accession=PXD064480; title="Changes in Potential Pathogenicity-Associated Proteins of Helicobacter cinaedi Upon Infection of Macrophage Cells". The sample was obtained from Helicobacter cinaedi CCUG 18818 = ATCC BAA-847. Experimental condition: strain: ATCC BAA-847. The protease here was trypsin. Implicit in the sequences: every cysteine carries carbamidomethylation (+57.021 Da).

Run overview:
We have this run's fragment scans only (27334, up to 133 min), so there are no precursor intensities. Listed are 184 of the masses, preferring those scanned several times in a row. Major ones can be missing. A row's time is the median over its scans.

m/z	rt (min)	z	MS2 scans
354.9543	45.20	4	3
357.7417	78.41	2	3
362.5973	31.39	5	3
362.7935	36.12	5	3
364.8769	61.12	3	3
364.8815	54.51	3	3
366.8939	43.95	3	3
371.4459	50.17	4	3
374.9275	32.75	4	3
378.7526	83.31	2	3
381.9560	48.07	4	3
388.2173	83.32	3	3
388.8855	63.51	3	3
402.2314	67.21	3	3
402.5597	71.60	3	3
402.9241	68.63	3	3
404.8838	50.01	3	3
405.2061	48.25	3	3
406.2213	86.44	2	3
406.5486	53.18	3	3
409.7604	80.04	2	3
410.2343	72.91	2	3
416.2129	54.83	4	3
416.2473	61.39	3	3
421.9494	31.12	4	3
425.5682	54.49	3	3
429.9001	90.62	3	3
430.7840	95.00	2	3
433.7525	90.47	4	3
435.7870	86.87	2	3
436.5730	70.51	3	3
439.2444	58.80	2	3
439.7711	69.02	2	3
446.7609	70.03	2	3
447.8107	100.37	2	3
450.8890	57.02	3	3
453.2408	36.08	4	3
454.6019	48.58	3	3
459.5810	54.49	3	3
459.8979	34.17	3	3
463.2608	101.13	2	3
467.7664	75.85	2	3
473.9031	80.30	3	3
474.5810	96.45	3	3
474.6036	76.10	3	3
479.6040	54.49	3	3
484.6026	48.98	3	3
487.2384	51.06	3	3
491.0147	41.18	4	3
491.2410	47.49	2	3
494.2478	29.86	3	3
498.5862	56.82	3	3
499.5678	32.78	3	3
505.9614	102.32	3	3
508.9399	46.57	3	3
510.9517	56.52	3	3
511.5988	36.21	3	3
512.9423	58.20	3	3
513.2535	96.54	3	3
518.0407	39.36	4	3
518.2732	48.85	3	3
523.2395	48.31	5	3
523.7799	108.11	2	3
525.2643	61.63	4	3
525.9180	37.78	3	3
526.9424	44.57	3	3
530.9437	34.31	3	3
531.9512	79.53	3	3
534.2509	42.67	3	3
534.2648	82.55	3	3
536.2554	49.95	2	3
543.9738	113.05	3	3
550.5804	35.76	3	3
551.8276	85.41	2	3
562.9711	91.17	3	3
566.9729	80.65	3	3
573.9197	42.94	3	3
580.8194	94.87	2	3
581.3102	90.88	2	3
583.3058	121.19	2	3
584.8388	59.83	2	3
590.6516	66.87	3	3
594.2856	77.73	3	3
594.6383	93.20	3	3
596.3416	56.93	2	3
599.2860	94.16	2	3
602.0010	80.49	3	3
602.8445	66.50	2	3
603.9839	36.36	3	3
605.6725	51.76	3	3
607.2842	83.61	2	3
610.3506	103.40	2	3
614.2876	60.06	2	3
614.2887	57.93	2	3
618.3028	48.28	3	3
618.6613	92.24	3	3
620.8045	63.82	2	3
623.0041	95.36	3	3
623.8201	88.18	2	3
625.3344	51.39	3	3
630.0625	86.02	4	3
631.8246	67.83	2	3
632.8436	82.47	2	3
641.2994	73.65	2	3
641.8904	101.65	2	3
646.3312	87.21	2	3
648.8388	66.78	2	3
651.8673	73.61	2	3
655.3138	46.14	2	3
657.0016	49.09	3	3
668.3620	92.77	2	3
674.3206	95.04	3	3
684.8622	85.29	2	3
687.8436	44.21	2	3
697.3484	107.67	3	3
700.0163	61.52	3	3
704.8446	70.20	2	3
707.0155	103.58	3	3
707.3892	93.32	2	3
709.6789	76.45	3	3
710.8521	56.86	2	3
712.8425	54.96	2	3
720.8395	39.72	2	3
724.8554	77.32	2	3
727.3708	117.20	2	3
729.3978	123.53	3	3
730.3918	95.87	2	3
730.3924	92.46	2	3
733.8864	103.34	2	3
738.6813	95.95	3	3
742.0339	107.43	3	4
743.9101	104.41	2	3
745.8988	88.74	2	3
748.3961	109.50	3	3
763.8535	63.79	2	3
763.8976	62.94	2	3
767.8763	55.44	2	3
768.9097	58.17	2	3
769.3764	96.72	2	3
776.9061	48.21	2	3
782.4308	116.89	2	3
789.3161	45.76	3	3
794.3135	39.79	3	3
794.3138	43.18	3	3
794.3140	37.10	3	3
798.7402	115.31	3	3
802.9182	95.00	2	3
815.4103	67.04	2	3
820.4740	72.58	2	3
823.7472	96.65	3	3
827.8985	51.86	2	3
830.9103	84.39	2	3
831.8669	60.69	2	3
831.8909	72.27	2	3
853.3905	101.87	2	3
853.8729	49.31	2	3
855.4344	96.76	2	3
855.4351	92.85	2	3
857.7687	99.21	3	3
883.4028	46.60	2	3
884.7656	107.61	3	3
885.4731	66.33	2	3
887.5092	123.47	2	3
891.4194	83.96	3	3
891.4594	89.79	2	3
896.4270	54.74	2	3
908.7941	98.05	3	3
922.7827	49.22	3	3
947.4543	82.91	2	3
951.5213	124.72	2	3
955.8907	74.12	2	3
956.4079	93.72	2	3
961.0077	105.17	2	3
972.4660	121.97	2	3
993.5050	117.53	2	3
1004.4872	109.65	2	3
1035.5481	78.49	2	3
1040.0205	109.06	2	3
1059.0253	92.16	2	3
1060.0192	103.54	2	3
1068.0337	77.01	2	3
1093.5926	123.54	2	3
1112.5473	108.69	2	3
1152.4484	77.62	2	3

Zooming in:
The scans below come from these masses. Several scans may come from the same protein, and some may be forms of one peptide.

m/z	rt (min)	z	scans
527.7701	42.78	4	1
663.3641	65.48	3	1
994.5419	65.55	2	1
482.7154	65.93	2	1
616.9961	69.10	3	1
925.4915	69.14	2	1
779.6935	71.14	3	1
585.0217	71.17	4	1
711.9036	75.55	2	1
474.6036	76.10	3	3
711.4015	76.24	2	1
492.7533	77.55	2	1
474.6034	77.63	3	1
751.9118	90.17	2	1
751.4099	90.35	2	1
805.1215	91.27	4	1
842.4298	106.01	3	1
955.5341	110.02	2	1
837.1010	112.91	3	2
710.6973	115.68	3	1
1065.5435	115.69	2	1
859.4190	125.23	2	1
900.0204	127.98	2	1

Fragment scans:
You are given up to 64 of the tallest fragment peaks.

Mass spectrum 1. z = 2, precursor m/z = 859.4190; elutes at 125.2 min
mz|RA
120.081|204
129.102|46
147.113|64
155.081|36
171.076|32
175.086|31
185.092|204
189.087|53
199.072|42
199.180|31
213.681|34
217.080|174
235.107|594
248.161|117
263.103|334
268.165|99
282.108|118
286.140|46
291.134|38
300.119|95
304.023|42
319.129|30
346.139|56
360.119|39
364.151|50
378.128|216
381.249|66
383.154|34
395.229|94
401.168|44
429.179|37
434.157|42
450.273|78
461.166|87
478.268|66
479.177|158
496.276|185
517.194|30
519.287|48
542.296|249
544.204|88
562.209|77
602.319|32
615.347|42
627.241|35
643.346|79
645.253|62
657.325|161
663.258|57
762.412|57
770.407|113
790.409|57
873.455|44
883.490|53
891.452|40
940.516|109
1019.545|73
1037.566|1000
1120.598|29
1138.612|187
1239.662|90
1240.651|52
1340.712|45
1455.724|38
Interpreted peaks: 147.113 y1 +K, 248.161 y2 +T, 395.229 y3 +F, 542.296 y4 +F, 657.325 y5 +D, 770.407 y6 +L, 883.490 y7 +L, 940.516 y8 +G, 1037.566 y9 +P, 519.287 y9^2, 1138.612 y10 +T, 1239.662 y11 +T, 1340.712 y12 +T, 1455.724 y13 +D, 263.103 b2 +DF, 378.128 b3 +D, 479.177 b4 +T, 129.102 y1-H2O, 1120.598 y10-H2O, 360.119 b3-H2O, 461.166 b4-H2O, 562.209 b5-H2O, 663.258 b6-H2O, 235.107 a2, 155.081 internal-PG, 189.087 internal-DT-CO, 199.072 internal-DT-H2O, 217.080 internal-DT, 268.165 internal-PGL, 346.139 internal-FDT-H2O, 364.151 internal-FDT, 381.249 internal-PGLL, 496.276 internal-PGLLD, 643.346 internal-PGLLDF, 120.081 Imm-F
Leading candidate: DFDTTTPGLLDFFTK, very strong
Source protein: DUF262 domain-containing protein (HCBAA847_0939, A0AAI8MIL9)

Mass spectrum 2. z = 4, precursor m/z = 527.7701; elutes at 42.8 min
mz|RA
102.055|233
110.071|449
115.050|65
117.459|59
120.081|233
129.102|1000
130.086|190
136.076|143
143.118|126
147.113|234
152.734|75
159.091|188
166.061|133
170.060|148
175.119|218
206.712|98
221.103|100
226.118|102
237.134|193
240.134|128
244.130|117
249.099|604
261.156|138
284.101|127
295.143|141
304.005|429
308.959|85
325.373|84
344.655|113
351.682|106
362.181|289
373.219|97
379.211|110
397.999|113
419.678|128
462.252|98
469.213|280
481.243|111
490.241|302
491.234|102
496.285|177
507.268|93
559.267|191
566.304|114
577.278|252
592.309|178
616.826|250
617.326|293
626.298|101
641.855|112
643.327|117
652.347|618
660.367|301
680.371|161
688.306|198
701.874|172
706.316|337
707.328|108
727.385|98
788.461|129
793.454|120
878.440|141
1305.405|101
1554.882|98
Interpreted peaks: 147.113 y1 +K, 261.156 y2 +N, 617.326 y5 +ENL, 566.304 y9^2, 616.826 y10^2 +T, 652.347 y11^2 +A, 701.874 y12^2 +V, 249.099 b2 +[Gln->pyro-Glu]-QH, 362.181 b3 +L, 490.241 b4 +Q, 577.278 b5 +S, 706.316 b6 +E, 129.102 y1-H2O, 130.086 y1-NH3, 244.130 y2-NH3, 559.267 b5-H2O, 688.306 b6-H2O, 344.655 b6-H2O^2, 221.103 a2, 379.211 internal-HLQ, 102.055 Imm-E, 110.071 Imm-H
Leading candidate: [Gln->pyro-Glu]-QHLQSEVATEKEKENLNK, very strong
Source protein: DUF262 domain-containing protein (HCBAA847_0939, A0AAI8MIL9)

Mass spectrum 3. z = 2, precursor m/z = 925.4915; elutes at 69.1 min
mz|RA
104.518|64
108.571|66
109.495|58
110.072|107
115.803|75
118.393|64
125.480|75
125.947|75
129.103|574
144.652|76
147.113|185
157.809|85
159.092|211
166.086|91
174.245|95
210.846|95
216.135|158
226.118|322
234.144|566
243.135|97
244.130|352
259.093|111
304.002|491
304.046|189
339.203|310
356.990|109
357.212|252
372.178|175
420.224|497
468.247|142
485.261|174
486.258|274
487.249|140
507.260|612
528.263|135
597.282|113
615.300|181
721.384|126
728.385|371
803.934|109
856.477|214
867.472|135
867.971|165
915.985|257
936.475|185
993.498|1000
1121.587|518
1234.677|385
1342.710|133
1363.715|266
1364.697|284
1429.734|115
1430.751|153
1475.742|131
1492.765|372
Interpreted peaks: 147.113 y1 +K, 234.144 y2 +S, 420.224 y3 +W, 507.260 y4 +S, 721.384 y6 +TL, 936.475 y8 +SQ, 993.498 y9 +G, 1121.587 y10 +K, 1234.677 y11 +L, 1363.715 y12 +E, 1492.765 y13 +E, 867.472 y15^2 +KL, 244.130 b2 +DK, 357.212 b3 +L, 486.258 b4 +E, 615.300 b5 +E, 728.385 b6 +L, 856.477 b7 +K, 1342.710 b12, 1429.734 b13 +S, 129.103 y1-H2O, 1475.742 y13-NH3, 226.118 b2-H2O, 339.203 b3-H2O, 468.247 b4-H2O, 597.282 b5-H2O, 216.135 a2, 915.985 prec-H2O^2, 243.135 internal-LE, 259.093 internal-EE, 372.178 internal-LEE, 485.261 internal-LEEL, 159.092 Imm-W, 867.971 y15^2 isotope
Leading candidate: DKLEELKGSQTLSWSK with an M+1 precursor, very strong
Source protein: DUF262 domain-containing protein (HCBAA847_0939, A0AAI8MIL9)

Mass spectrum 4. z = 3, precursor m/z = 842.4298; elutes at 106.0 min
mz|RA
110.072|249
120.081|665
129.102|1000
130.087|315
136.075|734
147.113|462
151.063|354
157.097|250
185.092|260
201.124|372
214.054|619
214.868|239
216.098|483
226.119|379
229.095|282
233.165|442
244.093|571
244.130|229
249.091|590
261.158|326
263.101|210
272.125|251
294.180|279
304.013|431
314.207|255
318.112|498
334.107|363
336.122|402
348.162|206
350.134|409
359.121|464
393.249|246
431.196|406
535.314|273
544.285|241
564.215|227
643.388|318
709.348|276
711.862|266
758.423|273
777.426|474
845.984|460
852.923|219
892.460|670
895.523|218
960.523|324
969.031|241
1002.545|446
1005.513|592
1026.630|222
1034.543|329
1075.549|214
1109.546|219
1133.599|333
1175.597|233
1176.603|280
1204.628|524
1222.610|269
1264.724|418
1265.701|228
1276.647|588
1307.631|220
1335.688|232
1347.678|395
Interpreted peaks: 147.113 y1 +K, 294.180 y2 +F, 393.249 y3 +V, 643.388 y5 +HI, 758.423 y6 +D, 960.523 y8 +TT, 1175.597 y10 +TN, 1276.647 y11 +T, 1347.678 y12 +A, 249.091 b2 +TM[Oxidation], 336.122 b3 +S, 709.348 b6 +LLF, 129.102 y1-H2O, 130.087 y1-NH3, 185.092 b2-CH4SO, 272.125 b3-CH4SO, 318.112 b3-H2O, 431.196 b4-H2O, 544.285 b5-H2O, 314.207 internal-SLL, 110.072 Imm-H, 120.081 Imm-F, 1176.603 y10 isotope
Leading candidate: TM[Oxidation]SLLFINNQATTNTTDHIVFK, very strong
Source protein: DUF262 domain-containing protein (HCBAA847_0939, A0AAI8MIL9)

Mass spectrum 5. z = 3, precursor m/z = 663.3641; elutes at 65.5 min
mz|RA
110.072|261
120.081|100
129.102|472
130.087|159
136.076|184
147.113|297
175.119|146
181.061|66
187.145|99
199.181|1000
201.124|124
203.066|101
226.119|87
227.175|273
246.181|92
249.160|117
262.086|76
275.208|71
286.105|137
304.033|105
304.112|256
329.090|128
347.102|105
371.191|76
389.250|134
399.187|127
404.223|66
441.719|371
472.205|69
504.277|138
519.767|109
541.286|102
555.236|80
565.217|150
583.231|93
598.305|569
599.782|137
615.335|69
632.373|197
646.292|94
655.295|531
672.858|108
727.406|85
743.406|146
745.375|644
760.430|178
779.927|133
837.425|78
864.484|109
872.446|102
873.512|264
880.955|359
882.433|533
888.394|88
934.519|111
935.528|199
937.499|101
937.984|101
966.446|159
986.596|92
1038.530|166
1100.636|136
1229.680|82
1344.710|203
Interpreted peaks: 147.113 y1 +K, 275.208 y2 +K, 389.250 y3 +N, 504.277 y4 +D, 632.373 y5 +K, 760.430 y6 +Q, 873.512 y7 +I, 986.596 y8 +L, 1100.636 y9 +N, 1229.680 y10 +E, 1344.710 y11 +D, 672.858 y11^2, 779.927 y13^2 +TI, 880.955 y15^2 +SD, 937.499 y16^2 +L, 227.175 b2 +IL, 129.102 y1-H2O, 130.087 y1-NH3, 743.406 y6-NH3, 872.446 y15-NH3^2, 199.181 a2, 286.105 internal-SDT-H2O, 304.112 internal-SDT, 472.205 internal-IDEN
Leading candidate: ILSDTIDENLIQKDNKK with an M+1 precursor, very strong
Source protein: DUF262 domain-containing protein (HCBAA847_0939, A0AAI8MIL9)

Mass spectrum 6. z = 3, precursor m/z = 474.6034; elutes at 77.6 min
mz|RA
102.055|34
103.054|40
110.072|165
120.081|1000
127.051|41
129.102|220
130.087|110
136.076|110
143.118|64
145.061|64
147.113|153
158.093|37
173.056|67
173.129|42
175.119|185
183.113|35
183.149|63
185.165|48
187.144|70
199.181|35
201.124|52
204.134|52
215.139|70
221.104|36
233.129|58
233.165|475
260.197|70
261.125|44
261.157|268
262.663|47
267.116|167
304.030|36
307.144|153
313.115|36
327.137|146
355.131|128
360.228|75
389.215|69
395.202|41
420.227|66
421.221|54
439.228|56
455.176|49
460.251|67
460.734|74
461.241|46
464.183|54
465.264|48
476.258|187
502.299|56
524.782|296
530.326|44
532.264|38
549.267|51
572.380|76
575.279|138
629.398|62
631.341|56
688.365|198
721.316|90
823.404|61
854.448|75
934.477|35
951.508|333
Interpreted peaks: 147.113 y1 +K, 854.448 y6, 951.508 y7 +P, 476.258 y7^2, 524.782 y8^2 +P, 261.157 b2 +FI, 129.102 y1-H2O, 130.087 y1-NH3, 934.477 y7-NH3, 233.165 a2, 233.129 internal-PY-CO, 261.125 internal-PY, 120.081 Imm-F, 136.076 Imm-Y
Leading candidate: FIIPPYQRPYK, very strong
Source protein: DUF262 domain-containing protein (HCBAA847_0939, A0AAI8MIL9)
Probably mixed in: SLHTLFGDELCK [z=3] - 201.124 b2, 307.144 y2, 420.227 y3, 439.228 b4, 549.267 y4, 721.316 y6

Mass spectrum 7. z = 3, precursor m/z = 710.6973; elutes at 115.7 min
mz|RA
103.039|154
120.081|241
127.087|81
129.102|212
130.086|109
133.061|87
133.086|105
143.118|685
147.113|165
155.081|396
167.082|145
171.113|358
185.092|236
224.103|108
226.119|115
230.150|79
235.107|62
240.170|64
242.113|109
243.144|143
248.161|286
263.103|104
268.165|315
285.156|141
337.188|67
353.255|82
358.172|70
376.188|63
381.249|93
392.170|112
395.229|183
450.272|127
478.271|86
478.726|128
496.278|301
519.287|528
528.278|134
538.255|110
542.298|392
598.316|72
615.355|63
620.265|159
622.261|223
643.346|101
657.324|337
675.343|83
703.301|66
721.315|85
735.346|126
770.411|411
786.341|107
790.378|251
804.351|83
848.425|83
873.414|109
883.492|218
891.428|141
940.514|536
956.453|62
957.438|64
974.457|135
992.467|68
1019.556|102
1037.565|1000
Relative to scan 1, the neutral mass is about 412.25 Da heavier. Recurring here: scan 1's y3, y4, y5, y6, y7, y8, y9 and y9^2. Shifted by that mass: scan 1's b2 to 675.343 (b6 here), b3 to 790.378 (b7 here), b4 to 891.428 (b8 here).
Interpreted peaks: 147.113 y1 +K, 248.161 y2 +T, 395.229 y3 +F, 542.298 y4 +F, 657.324 y5 +D, 770.411 y6 +L, 883.492 y7 +L, 940.514 y8 +G, 1037.565 y9 +P, 519.287 y9^2, 171.113 b2 +AV, 285.156 b3 +N, 528.278 b5 +KD, 675.343 b6 +F, 790.378 b7 +D, 891.428 b8 +T, 992.467 b9 +T, 129.102 y1-H2O, 130.086 y1-NH3, 230.150 y2-H2O, 1019.556 y9-H2O, 873.414 b8-H2O, 974.457 b9-H2O, 538.255 b10-H2O^2, 143.118 a2, 127.087 internal-PG-CO, 155.081 internal-PG, 235.107 internal-DF-CO, 243.144 internal-NK, 263.103 internal-DF, 268.165 internal-PGL, 358.172 internal-NKD, 376.188 internal-LDF, 381.249 internal-PGLL, 496.278 internal-PGLLD, 643.346 internal-PGLLDF, 120.081 Imm-F
Leading candidate: AVNKDFDTTTPGLLDFFTK, very strong
Source protein: DUF262 domain-containing protein (HCBAA847_0939, A0AAI8MIL9)

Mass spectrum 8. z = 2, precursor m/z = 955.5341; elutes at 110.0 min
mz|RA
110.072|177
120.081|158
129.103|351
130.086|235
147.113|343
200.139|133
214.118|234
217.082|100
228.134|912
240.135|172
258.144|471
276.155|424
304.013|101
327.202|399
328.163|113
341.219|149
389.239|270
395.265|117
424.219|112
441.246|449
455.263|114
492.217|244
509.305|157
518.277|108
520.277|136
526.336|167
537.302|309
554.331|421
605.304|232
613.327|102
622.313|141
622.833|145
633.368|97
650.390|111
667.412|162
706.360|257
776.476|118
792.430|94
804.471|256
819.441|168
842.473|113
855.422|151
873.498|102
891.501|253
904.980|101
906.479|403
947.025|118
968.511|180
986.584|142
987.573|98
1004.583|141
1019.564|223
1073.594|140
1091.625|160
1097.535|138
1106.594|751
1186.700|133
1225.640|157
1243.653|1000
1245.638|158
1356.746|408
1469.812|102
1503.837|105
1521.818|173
Interpreted peaks: 147.113 y1 +K, 276.155 y2 +E, 389.239 y3 +I, 518.277 y4 +E, 605.304 y5 +S, 706.360 y6 +T, 819.441 y7 +L, 906.479 y8 +S, 1019.564 y9 +I, 1106.594 y10 +S, 1243.653 y11 +H, 1356.746 y12 +L, 1469.812 y13 +L, 792.430 y14^2 +N, 228.134 b2 +LN, 327.202 b3 +V, 441.246 b4 +N, 554.331 b5 +L, 667.412 b6 +L, 804.471 b7 +H, 891.501 b8 +S, 1004.583 b9 +I, 1091.625 b10 +S, 1521.818 b14, 129.103 y1-H2O, 130.086 y1-NH3, 258.144 y2-H2O, 1225.640 y11-H2O, 613.327 y11-H2O^2, 424.219 b4-NH3, 537.302 b5-NH3, 650.390 b6-NH3, 873.498 b8-H2O, 986.584 b9-H2O, 987.573 b9-NH3, 1073.594 b10-H2O, 1186.700 b11-H2O, 1503.837 b14-H2O, 200.139 a2, 526.336 a5, 776.476 a7, 947.025 prec-NH3^2, 214.118 internal-NV, 217.082 internal-SE, 328.163 internal-NVN, 341.219 internal-NLL, 110.072 Imm-H
Leading candidate: LNVNLLHSISLTSEIEK, very strong
Source protein: DUF262 domain-containing protein (HCBAA847_0939, A0AAI8MIL9)

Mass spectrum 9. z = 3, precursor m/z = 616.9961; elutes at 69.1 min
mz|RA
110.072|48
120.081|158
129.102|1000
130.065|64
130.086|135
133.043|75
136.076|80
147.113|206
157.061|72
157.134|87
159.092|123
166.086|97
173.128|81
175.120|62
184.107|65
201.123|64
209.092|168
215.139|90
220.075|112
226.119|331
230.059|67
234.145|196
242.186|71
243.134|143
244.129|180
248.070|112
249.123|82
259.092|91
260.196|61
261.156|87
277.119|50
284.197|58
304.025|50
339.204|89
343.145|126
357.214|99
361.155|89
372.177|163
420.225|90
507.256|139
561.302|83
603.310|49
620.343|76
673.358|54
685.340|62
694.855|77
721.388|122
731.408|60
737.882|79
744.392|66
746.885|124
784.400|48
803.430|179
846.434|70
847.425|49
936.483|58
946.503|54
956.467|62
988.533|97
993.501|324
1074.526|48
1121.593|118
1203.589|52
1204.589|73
Interpreted peaks: 147.113 y1 +K, 234.145 y2 +S, 420.225 y3 +W, 507.256 y4 +S, 620.343 y5 +L, 721.388 y6 +T, 936.483 y8 +SQ, 993.501 y9 +G, 1121.593 y10 +K, 561.302 y10^2, 746.885 y13^2 +EEL, 803.430 y14^2 +L, 244.129 b2 +DK, 357.214 b3 +L, 129.102 y1-H2O, 130.086 y1-NH3, 603.310 y5-NH3, 673.358 y12-H2O^2, 737.882 y13-H2O^2, 226.119 b2-H2O, 339.204 b3-H2O, 372.177 internal-LEE, 159.092 Imm-W
Leading candidate: DKLEELKGSQTLSWSK, very strong
Source protein: DUF262 domain-containing protein (HCBAA847_0939, A0AAI8MIL9)
Probably mixed in: CSIVAIEEVDKNEVNK [z=3] - 248.070 b2, 261.156 y2, 361.155 b3, 731.408 y6, 846.434 y7, 1203.589 y10

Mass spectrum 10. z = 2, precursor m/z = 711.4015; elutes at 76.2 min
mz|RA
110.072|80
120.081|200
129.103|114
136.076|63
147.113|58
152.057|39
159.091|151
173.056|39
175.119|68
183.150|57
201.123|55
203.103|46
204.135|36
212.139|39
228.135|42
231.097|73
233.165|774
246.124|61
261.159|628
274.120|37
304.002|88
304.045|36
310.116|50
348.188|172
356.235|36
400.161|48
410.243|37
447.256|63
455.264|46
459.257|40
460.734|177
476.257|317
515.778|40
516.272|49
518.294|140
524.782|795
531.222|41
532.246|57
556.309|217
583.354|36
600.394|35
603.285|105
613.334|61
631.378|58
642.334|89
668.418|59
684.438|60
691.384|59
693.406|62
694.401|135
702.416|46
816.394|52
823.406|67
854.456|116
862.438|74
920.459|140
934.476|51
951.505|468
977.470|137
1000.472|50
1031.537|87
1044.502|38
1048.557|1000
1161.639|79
The same neutral mass as scan 6, in a different charge state. The peaks in common include scan 6's b2, y1, y6, y7, y7^2 and y8^2.
Interpreted peaks: 147.113 y1 +K, 691.384 y5, 854.456 y6 +Y, 951.505 y7 +P, 476.257 y7^2, 1048.557 y8 +P, 524.782 y8^2, 1161.639 y9 +I, 261.159 b2 +FI, 129.103 y1-H2O, 934.476 y7-NH3, 1031.537 y8-NH3, 516.272 y8-NH3^2, 356.235 b3-H2O, 233.165 a2, 642.334 internal-PPYQR, 120.081 Imm-F, 136.076 Imm-Y
Leading candidate: FIIPPYQRPYK, very strong
Source protein: DUF262 domain-containing protein (HCBAA847_0939, A0AAI8MIL9)

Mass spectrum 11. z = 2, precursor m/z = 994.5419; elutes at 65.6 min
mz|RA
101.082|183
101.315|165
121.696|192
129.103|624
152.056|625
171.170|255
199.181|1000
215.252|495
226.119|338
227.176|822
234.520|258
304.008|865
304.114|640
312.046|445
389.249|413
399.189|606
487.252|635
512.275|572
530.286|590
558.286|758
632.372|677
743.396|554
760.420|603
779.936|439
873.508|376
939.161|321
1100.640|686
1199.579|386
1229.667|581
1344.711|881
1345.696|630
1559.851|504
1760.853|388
Interpreted peaks: 389.249 y3 +NKK, 632.372 y5 +KD, 760.420 y6 +Q, 873.508 y7 +I, 1100.640 y9 +NL, 1229.667 y10 +E, 1344.711 y11 +D, 779.936 y13^2 +TI, 227.176 b2 +IL, 530.286 b5 +SDT, 129.103 y1-H2O, 487.252 y4-NH3, 743.396 y6-NH3, 512.275 b5-H2O, 199.181 a2, 304.114 internal-SDT
Leading candidate: ILSDTIDENLIQKDNKK with an M+1 precursor, very strong
Source protein: DUF262 domain-containing protein (HCBAA847_0939, A0AAI8MIL9)

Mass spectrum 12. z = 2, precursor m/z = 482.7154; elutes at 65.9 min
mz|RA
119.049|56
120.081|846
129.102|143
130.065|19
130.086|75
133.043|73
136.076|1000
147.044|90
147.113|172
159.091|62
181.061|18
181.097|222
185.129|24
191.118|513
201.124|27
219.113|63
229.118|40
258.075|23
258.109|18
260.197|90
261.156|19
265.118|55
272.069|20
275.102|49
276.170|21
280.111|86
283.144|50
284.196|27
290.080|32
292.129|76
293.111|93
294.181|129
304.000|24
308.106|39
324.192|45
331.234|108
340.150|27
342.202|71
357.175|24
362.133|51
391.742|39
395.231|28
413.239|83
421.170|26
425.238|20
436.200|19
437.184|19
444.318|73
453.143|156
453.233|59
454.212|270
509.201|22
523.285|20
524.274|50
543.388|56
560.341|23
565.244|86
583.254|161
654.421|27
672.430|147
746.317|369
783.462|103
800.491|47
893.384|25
Interpreted peaks: 147.113 y1 +K, 294.181 y2 +F, 454.212 y3 +C, 583.254 y4 +E, 292.129 y4^2, 746.317 y5 +Y, 893.384 y6 +F, 219.113 b2 +AF, 129.102 y1-H2O, 130.086 y1-NH3, 276.170 y2-H2O, 436.200 y3-H2O, 437.184 y3-NH3, 565.244 y4-H2O, 191.118 a2, 265.118 internal-YE-CO, 272.069 internal-EC-H2O, 275.102 internal-YE-H2O, 280.111 internal-CF-CO, 290.080 internal-EC, 293.111 internal-YE, 308.106 internal-CF, 453.143 internal-YEC, 120.081 Imm-F, 133.043 Imm-C(cam), 136.076 Imm-Y
Leading candidate: AFYECFK, very strong
Source protein: DUF262 domain-containing protein (HCBAA847_0939, A0AAI8MIL9)
Probably mixed in: YQEVLALK [z=2] - 260.197 y2, 331.234 y3, 421.170 b3, 444.318 y4, 543.388 y5, 672.430 y6, 800.491 y7

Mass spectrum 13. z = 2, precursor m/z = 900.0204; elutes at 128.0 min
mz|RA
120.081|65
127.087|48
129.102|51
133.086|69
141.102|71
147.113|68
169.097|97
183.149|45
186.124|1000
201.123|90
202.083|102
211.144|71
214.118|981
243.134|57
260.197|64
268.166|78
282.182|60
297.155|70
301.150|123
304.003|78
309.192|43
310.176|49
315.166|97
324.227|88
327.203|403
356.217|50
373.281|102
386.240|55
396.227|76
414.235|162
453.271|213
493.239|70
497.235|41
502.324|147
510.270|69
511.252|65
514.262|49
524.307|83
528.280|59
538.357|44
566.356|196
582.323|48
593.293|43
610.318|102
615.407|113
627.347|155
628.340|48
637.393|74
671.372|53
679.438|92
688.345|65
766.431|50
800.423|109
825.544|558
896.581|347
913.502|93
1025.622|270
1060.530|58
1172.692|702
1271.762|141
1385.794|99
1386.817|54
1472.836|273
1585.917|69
Interpreted peaks: 147.113 y1 +K, 260.197 y2 +L, 373.281 y3 +L, 502.324 y4 +E, 615.407 y5 +L, 825.544 y7 +PL, 896.581 y8 +A, 1025.622 y9 +E, 1172.692 y10 +F, 1271.762 y11 +V, 1385.794 y12 +N, 1472.836 y13 +S, 1585.917 y14 +I, 214.118 b2 +NV, 327.203 b3 +I, 414.235 b4 +S, 528.280 b5 +N, 627.347 b6 +V, 129.102 y1-H2O, 309.192 b3-H2O, 310.176 b3-NH3, 396.227 b4-H2O, 510.270 b5-H2O, 511.252 b5-NH3, 610.318 b6-NH3, 186.124 a2, 386.240 a4, 141.102 internal-AP-CO, 169.097 internal-AP, 183.149 internal-PL-CO, 201.123 internal-IS, 202.083 internal-SN, 211.144 internal-PL, 243.134 internal-LE, 282.182 internal-APL, 297.155 internal-ISN-H2O, 301.150 internal-SNV, 315.166 internal-ISN, 324.227 internal-PLL, 356.217 internal-LLE, 453.271 internal-PLLE, 566.356 internal-PLLEL, 679.438 internal-PLLELL, 120.081 Imm-F
Leading candidate: NVISNVFEAPLLELLK, very strong
Source protein: DUF262 domain-containing protein (HCBAA847_0939, A0AAI8MIL9)

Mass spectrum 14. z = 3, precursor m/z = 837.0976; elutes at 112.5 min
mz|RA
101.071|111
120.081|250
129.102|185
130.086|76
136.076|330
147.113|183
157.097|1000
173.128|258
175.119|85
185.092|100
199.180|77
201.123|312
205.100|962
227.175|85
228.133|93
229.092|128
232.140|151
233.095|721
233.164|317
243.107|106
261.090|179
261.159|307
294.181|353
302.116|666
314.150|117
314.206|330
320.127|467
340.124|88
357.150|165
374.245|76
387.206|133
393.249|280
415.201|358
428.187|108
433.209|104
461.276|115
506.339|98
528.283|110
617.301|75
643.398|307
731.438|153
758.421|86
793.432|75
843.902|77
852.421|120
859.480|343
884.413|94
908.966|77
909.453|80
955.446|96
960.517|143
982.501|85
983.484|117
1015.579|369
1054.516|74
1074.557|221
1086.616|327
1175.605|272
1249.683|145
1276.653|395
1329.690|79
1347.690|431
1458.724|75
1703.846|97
Compared with scan 4, the neutral mass is about 16.00 Da lighter. Shared peaks include scan 4's y2, y3, y5, y6, y8, y10, y11 and y12. Moved by the same mass: that scan's b2 to 233.095, b3 to 320.127.
Interpreted peaks: 147.113 y1 +K, 294.181 y2 +F, 393.249 y3 +V, 643.398 y5 +HI, 758.421 y6 +D, 960.517 y8 +TT, 1074.557 y9 +N, 1175.605 y10 +T, 1276.653 y11 +T, 1347.690 y12 +A, 1703.846 y15 +NNQ, 852.421 y15^2, 908.966 y16^2 +I, 982.501 y17^2 +F, 233.095 b2 +TM, 320.127 b3 +S, 433.209 b4 +L, 129.102 y1-H2O, 130.086 y1-NH3, 1329.690 y12-H2O, 1458.724 y13-NH3, 843.902 y15-NH3^2, 302.116 b3-H2O, 415.201 b4-H2O, 528.283 b5-H2O, 205.100 a2, 173.128 internal-SL-CO, 199.180 internal-LL-CO, 201.123 internal-SL, 227.175 internal-LL, 228.133 internal-IN, 229.092 internal-NN, 233.164 internal-LF-CO, 243.107 internal-NQ, 261.159 internal-LF, 314.206 internal-SLL, 357.150 internal-NNQ, 374.245 internal-LLF, 428.187 internal-NNQA, 461.276 internal-SLLF, 101.071 Imm-Q, 120.081 Imm-F
Leading candidate: TMSLLFINNQATTNTTDHIVFK, very strong
Source protein: DUF262 domain-containing protein (HCBAA847_0939, A0AAI8MIL9)

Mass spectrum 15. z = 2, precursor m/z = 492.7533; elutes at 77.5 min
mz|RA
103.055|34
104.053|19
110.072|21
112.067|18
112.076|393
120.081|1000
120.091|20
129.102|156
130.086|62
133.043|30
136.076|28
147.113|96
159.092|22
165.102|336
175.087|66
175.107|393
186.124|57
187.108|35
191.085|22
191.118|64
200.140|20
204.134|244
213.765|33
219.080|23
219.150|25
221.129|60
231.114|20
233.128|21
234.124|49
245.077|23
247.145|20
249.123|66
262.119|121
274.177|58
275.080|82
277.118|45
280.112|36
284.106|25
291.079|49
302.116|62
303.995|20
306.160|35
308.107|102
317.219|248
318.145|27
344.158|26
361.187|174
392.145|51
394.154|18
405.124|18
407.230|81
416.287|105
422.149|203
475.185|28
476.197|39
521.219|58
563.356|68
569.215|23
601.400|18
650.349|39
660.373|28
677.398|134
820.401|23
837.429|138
Interpreted peaks: 147.113 y1 +K, 204.134 y2 +G, 317.219 y3 +L, 416.287 y4 +V, 563.356 y5 +F, 677.398 y6 +N, 837.429 y7 +C, 308.107 b2 +FC, 422.149 b3 +N, 569.215 b4 +F, 129.102 y1-H2O, 130.086 y1-NH3, 186.124 y2-H2O, 187.108 y2-NH3, 660.373 y6-NH3, 820.401 y7-NH3, 405.124 b3-NH3, 280.112 a2, 394.154 a3, 219.150 internal-FV-CO, 234.124 internal-NF-CO, 247.145 internal-FV, 262.119 internal-NF, 275.080 internal-CN, 361.187 internal-NFV, 521.219 internal-CNFV, 120.081 Imm-F, 133.043 Imm-C(cam)
Leading candidate: FCNFVLGK, very strong
Source protein: DUF262 domain-containing protein (HCBAA847_0939, A0AAI8MIL9)

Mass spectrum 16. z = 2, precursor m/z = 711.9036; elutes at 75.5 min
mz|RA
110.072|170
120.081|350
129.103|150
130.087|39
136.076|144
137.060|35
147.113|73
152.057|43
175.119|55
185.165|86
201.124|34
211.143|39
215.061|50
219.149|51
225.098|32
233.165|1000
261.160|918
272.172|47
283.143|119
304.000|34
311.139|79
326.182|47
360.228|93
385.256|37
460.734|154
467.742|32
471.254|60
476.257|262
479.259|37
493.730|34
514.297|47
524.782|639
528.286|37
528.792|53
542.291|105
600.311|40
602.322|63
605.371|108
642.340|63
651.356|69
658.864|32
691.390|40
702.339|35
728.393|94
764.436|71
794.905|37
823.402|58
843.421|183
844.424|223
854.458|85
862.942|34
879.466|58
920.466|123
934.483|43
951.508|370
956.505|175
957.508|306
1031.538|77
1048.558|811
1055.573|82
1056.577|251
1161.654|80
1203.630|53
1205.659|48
Interpreted peaks: 147.113 y1 +K, 691.390 y5, 854.458 y6 +Y, 951.508 y7 +P, 476.257 y7^2, 1048.558 y8 +P, 524.782 y8^2, 1161.654 y9 +I, 261.160 b2 +FI, 129.103 y1-H2O, 130.087 y1-NH3, 934.483 y7-NH3, 467.742 y7-NH3^2, 1031.538 y8-NH3, 233.165 a2, 211.143 internal-IP, 642.340 internal-PPYQR, 120.081 Imm-F, 136.076 Imm-Y
Leading candidate: FIIPPYQRPYK with an M+1 precursor, very strong
Source protein: DUF262 domain-containing protein (HCBAA847_0939, A0AAI8MIL9)

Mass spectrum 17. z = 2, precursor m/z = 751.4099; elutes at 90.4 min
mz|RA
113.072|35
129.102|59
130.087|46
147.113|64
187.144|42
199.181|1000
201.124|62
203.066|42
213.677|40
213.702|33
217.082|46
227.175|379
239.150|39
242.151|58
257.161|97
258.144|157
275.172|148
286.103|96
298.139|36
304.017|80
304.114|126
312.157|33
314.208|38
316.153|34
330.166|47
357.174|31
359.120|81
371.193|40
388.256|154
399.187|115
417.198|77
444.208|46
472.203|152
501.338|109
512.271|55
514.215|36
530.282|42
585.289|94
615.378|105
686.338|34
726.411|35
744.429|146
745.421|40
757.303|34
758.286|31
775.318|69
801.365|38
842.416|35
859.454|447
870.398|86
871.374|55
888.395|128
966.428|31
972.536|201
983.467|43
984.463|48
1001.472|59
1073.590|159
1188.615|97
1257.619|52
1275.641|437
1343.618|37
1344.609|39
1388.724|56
Interpreted peaks: 147.113 y1 +K, 275.172 y2 +Q, 388.256 y3 +I, 501.338 y4 +L, 615.378 y5 +N, 744.429 y6 +E, 859.454 y7 +D, 972.536 y8 +I, 1073.590 y9 +T, 1188.615 y10 +D, 1275.641 y11 +S, 1388.724 y12 +L, 227.175 b2 +IL, 314.208 b3 +S, 530.282 b5 +DT, 1001.472 b9, 129.102 y1-H2O, 130.087 y1-NH3, 257.161 y2-H2O, 258.144 y2-NH3, 726.411 y6-H2O, 842.416 y7-NH3, 1257.619 y11-H2O, 512.271 b5-H2O, 983.467 b9-H2O, 984.463 b9-NH3, 199.181 a2, 201.124 internal-LS, 203.066 internal-SD, 217.082 internal-DT, 242.151 internal-IQ, 286.103 internal-SDT-H2O, 298.139 internal-LSD-H2O, 304.114 internal-SDT, 312.157 internal-DTI-H2O, 316.153 internal-LSD, 330.166 internal-DTI, 357.174 internal-ENL, 359.120 internal-DEN, 417.198 internal-LSDT, 472.203 internal-IDEN
Leading candidate: ILSDTIDENLIQK, very strong
Source protein: DUF262 domain-containing protein (HCBAA847_0939, A0AAI8MIL9)

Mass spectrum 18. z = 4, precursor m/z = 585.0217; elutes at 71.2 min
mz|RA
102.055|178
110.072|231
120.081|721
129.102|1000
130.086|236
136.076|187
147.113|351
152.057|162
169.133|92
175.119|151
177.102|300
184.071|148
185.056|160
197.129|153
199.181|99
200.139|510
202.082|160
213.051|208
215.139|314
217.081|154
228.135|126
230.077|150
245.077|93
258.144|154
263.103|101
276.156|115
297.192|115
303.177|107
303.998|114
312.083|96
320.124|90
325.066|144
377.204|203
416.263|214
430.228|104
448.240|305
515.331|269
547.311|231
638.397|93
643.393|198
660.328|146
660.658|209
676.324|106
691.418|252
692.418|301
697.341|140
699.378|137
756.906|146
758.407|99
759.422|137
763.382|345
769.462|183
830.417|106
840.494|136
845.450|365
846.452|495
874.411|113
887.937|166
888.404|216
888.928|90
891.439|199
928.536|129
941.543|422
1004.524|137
Interpreted peaks: 147.113 y1 +K, 276.156 y2 +E, 377.204 y3 +T, 448.240 y4 +A, 547.311 y5 +V, 763.382 y7 +SE, 891.439 y8 +Q, 1004.524 y9 +L, 699.378 y12^2 +KQH, 830.417 y14^2 +FD, 887.937 y15^2 +D, 660.328 y17^3 +GF, 230.077 b2 +ND, 129.102 y1-H2O, 130.086 y1-NH3, 258.144 y2-H2O, 430.228 y4-H2O, 874.411 y8-NH3, 213.051 b2-NH3, 202.082 a2, 320.124 internal-GFD, 102.055 Imm-E, 110.072 Imm-H, 120.081 Imm-F, 660.658 y17^3 isotope
Leading candidate: NDEGFDFDKQHLQSEVATEK, very strong
Source protein: DUF262 domain-containing protein (HCBAA847_0939, A0AAI8MIL9)

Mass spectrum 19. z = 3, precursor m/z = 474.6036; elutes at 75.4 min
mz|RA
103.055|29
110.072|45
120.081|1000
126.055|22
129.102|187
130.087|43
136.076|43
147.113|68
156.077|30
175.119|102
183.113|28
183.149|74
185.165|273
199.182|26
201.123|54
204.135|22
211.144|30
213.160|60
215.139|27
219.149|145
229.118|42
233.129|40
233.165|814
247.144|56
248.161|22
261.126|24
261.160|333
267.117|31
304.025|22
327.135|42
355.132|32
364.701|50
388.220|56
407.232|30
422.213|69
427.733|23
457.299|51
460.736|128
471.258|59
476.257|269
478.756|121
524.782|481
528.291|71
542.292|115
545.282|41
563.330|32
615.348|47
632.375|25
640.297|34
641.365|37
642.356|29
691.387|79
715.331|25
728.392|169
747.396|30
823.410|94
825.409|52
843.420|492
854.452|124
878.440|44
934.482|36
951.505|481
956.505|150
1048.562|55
Same neutral mass as scan 10, at another charge. Shared peaks include that scan's b2, y1, y5, y6, y7, y7^2, y8 and y8^2.
Interpreted peaks: 147.113 y1 +K, 407.232 y3 +PY, 563.330 y4 +R, 691.387 y5 +Q, 854.452 y6 +Y, 427.733 y6^2, 951.505 y7 +P, 476.257 y7^2, 1048.562 y8 +P, 524.782 y8^2, 261.160 b2 +FI, 129.102 y1-H2O, 130.087 y1-NH3, 934.482 y7-NH3, 233.165 a2, 183.149 internal-IP-CO, 211.144 internal-IP, 233.129 internal-PY-CO, 261.126 internal-PY, 471.258 internal-IPPY, 545.282 internal-PYQR, 120.081 Imm-F, 136.076 Imm-Y
Leading candidate: FIIPPYQRPYK, very strong
Source protein: DUF262 domain-containing protein (HCBAA847_0939, A0AAI8MIL9)

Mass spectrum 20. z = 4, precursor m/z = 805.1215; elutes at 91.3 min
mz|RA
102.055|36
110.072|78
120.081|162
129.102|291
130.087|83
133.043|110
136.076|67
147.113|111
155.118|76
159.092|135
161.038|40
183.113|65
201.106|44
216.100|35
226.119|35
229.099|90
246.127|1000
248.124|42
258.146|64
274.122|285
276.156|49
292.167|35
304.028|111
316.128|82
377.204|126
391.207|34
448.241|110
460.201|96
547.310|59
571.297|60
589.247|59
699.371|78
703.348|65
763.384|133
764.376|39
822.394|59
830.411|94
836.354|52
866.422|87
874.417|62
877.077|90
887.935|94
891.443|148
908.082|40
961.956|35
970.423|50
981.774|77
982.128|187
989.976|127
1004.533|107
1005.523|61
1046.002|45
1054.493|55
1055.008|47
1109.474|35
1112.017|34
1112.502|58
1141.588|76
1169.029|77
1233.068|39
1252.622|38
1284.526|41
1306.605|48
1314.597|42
Interpreted peaks: 147.113 y1 +K, 276.156 y2 +E, 377.204 y3 +T, 448.241 y4 +A, 547.310 y5 +V, 763.384 y7 +SE, 891.443 y8 +Q, 1004.533 y9 +L, 1141.588 y10 +H, 571.297 y10^2, 699.371 y12^2 +KQ, 830.411 y14^2 +FD, 887.935 y15^2 +D, 989.976 y17^2 +GF, 1054.493 y18^2 +E, 703.348 y18^3, 1112.017 y19^2 +D, 1169.029 y20^2 +N, 1233.068 y21^2 +K, 822.394 y21^3, 1314.597 y22^2 +Y, 981.774 y24^3 +WE, 274.122 b2 +CL, 460.201 b3 +W, 589.247 b4 +E, 1109.474 b8, 129.102 y1-H2O, 130.087 y1-NH3, 258.146 y2-H2O, 874.417 y8-NH3, 1252.622 y11-NH3, 1046.002 y18-NH3^2, 133.043 a1, 246.127 a2, 216.100 internal-QS, 292.167 internal-YK, 316.128 internal-WE, 102.055 Imm-E, 110.072 Imm-H, 120.081 Imm-F, 136.076 Imm-Y, 159.092 Imm-W
Leading candidate: CLWEYKNDEGFDFDKQHLQSEVATEK with an M+1 precursor, very strong
Source protein: DUF262 domain-containing protein (HCBAA847_0939, A0AAI8MIL9)

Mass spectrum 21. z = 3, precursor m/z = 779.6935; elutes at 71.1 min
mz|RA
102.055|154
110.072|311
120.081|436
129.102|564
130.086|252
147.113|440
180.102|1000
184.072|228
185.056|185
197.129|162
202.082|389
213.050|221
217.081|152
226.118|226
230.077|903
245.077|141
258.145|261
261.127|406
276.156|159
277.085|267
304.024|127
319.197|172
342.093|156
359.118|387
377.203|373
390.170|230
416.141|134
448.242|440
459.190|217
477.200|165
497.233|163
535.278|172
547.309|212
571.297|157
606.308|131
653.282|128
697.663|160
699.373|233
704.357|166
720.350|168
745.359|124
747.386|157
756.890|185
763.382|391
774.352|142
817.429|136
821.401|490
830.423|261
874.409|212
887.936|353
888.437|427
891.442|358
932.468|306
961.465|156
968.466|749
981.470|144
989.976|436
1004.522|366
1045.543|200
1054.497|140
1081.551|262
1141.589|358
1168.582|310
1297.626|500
Same neutral mass as scan 18, in a different charge state and at about the same time. The peaks in common include scan 18's y4, y5, y7, y8, y9, y12^2, y14^2 and y15^2.
Interpreted peaks: 147.113 y1 +K, 276.156 y2 +E, 377.203 y3 +T, 448.242 y4 +A, 547.309 y5 +V, 763.382 y7 +SE, 891.442 y8 +Q, 1004.522 y9 +L, 1141.589 y10 +H, 571.297 y10^2, 699.373 y12^2 +KQ, 756.890 y13^2 +D, 830.423 y14^2 +F, 887.936 y15^2 +D, 961.465 y16^2 +F, 989.976 y17^2 +G, 1054.497 y18^2 +E, 230.077 b2 +ND, 359.118 b3 +E, 416.141 b4 +G, 129.102 y1-H2O, 130.086 y1-NH3, 258.145 y2-H2O, 180.102 y3-H2O^2, 874.409 y8-NH3, 981.470 y17-NH3^2, 213.050 b2-NH3, 342.093 b3-NH3, 202.082 a2, 217.081 internal-SE, 245.077 internal-DE, 102.055 Imm-E, 110.072 Imm-H, 120.081 Imm-F, 888.437 y15^2 isotope
Leading candidate: NDEGFDFDKQHLQSEVATEK, very strong
Source protein: DUF262 domain-containing protein (HCBAA847_0939, A0AAI8MIL9)

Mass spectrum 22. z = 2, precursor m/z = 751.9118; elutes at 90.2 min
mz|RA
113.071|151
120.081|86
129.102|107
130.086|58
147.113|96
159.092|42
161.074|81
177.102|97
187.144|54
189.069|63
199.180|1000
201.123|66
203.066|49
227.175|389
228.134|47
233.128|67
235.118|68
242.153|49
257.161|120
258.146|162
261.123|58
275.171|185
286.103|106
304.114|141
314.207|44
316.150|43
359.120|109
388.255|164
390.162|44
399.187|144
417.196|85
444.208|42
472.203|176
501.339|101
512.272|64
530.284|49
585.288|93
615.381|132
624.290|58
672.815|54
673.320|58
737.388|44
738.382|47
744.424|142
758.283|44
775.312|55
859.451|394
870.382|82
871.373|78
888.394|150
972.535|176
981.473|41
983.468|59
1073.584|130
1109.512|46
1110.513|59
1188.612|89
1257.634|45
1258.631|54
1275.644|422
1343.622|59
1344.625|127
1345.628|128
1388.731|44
Interpreted peaks: 147.113 y1 +K, 275.171 y2 +Q, 388.255 y3 +I, 501.339 y4 +L, 615.381 y5 +N, 744.424 y6 +E, 859.451 y7 +D, 972.535 y8 +I, 1073.584 y9 +T, 1188.612 y10 +D, 1275.644 y11 +S, 1388.731 y12 +L, 227.175 b2 +IL, 314.207 b3 +S, 530.284 b5 +DT, 129.102 y1-H2O, 130.086 y1-NH3, 257.161 y2-H2O, 258.146 y2-NH3, 1257.634 y11-H2O, 512.272 b5-H2O, 983.468 b9-H2O, 199.180 a2, 201.123 internal-LS, 203.066 internal-SD, 228.134 internal-NL, 286.103 internal-SDT-H2O, 304.114 internal-SDT, 316.150 internal-LSD, 359.120 internal-DEN, 417.196 internal-LSDT, 472.203 internal-IDEN, 1258.631 y11-H2O isotope
Leading candidate: ILSDTIDENLIQK with an M+1 precursor, very strong
Source protein: DUF262 domain-containing protein (HCBAA847_0939, A0AAI8MIL9)

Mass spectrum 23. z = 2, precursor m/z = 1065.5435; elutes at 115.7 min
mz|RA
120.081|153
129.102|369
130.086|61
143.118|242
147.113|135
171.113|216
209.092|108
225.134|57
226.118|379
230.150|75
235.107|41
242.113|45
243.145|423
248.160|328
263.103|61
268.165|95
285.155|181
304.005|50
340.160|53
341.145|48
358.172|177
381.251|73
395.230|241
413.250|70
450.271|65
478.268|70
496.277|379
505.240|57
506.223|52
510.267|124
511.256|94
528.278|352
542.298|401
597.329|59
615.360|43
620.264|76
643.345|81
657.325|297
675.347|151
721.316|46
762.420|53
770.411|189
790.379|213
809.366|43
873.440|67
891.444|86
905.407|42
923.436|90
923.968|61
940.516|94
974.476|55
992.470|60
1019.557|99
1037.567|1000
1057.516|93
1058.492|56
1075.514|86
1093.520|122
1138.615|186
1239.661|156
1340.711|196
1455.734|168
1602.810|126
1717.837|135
The same neutral mass as scan 7, in a different charge state and at about the same time. Shared peaks include that scan's y1, y2, y3, y4, y5, y6, y8 and y9.
Interpreted peaks: 147.113 y1 +K, 248.160 y2 +T, 395.230 y3 +F, 542.298 y4 +F, 657.325 y5 +D, 770.411 y6 +L, 940.516 y8 +GL, 1037.567 y9 +P, 1138.615 y10 +T, 1239.661 y11 +T, 1340.711 y12 +T, 1455.734 y13 +D, 1602.810 y14 +F, 1717.837 y15 +D, 171.113 b2 +AV, 285.155 b3 +N, 413.250 b4 +K, 528.278 b5 +D, 675.347 b6 +F, 790.379 b7 +D, 992.470 b9 +TT, 1093.520 b10 +T, 129.102 y1-H2O, 130.086 y1-NH3, 230.150 y2-H2O, 1019.557 y9-H2O, 510.267 b5-H2O, 511.256 b5-NH3, 1075.514 b10-H2O, 143.118 a2, 235.107 internal-DF-CO, 243.145 internal-NK, 263.103 internal-DF, 268.165 internal-PGL, 358.172 internal-NKD, 381.251 internal-PGLL, 496.277 internal-PGLLD, 505.240 internal-NKDF, 506.223 internal-KDFD, 643.345 internal-PGLLDF, 120.081 Imm-F
Leading candidate: AVNKDFDTTTPGLLDFFTK, very strong
Source protein: DUF262 domain-containing protein (HCBAA847_0939, A0AAI8MIL9)

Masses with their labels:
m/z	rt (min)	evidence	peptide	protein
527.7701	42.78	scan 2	[Gln->pyro-Glu]-QHLQSEVATEKEKENLNK	DUF262 domain-containing protein (A0AAI8MIL9)
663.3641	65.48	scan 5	ILSDTIDENLIQKDNKK with an M+1 precursor	DUF262 domain-containing protein (A0AAI8MIL9)
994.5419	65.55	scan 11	ILSDTIDENLIQKDNKK with an M+1 precursor	DUF262 domain-containing protein (A0AAI8MIL9)
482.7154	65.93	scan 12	AFYECFK	DUF262 domain-containing protein (A0AAI8MIL9)
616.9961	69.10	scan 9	DKLEELKGSQTLSWSK	DUF262 domain-containing protein (A0AAI8MIL9)
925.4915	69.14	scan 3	DKLEELKGSQTLSWSK with an M+1 precursor	DUF262 domain-containing protein (A0AAI8MIL9)
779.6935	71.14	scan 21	NDEGFDFDKQHLQSEVATEK	DUF262 domain-containing protein (A0AAI8MIL9)
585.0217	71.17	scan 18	NDEGFDFDKQHLQSEVATEK	DUF262 domain-containing protein (A0AAI8MIL9)
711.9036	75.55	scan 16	FIIPPYQRPYK with an M+1 precursor	DUF262 domain-containing protein (A0AAI8MIL9)
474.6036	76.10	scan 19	FIIPPYQRPYK	DUF262 domain-containing protein (A0AAI8MIL9)
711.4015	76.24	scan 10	FIIPPYQRPYK	DUF262 domain-containing protein (A0AAI8MIL9)
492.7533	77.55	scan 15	FCNFVLGK	DUF262 domain-containing protein (A0AAI8MIL9)
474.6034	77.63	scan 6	FIIPPYQRPYK	DUF262 domain-containing protein (A0AAI8MIL9)
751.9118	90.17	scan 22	ILSDTIDENLIQK with an M+1 precursor	DUF262 domain-containing protein (A0AAI8MIL9)
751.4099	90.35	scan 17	ILSDTIDENLIQK	DUF262 domain-containing protein (A0AAI8MIL9)
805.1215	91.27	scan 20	CLWEYKNDEGFDFDKQHLQSEVATEK with an M+1 precursor	DUF262 domain-containing protein (A0AAI8MIL9)
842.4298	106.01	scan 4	TM[Oxidation]SLLFINNQATTNTTDHIVFK	DUF262 domain-containing protein (A0AAI8MIL9)
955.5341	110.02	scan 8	LNVNLLHSISLTSEIEK	DUF262 domain-containing protein (A0AAI8MIL9)
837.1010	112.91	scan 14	TMSLLFINNQATTNTTDHIVFK	DUF262 domain-containing protein (A0AAI8MIL9)
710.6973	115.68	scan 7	AVNKDFDTTTPGLLDFFTK	DUF262 domain-containing protein (A0AAI8MIL9)
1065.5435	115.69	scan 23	AVNKDFDTTTPGLLDFFTK	DUF262 domain-containing protein (A0AAI8MIL9)
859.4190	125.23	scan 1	DFDTTTPGLLDFFTK	DUF262 domain-containing protein (A0AAI8MIL9)
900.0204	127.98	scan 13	NVISNVFEAPLLELLK	DUF262 domain-containing protein (A0AAI8MIL9)

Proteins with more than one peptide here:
- Scans 1, 2, 3, 4, 5, 6, 7, 8, 9, 10, 11, 12, 13, 14, 15, 16, 17, 18, 19, 20, 21, 22 and 23: 14 peptides of DUF262 domain-containing protein (HCBAA847_0939, A0AAI8MIL9). These scans cover residues 21-31, 88-94, 113-162, 179-202, 289-307 and 391-445 of its 591 residues.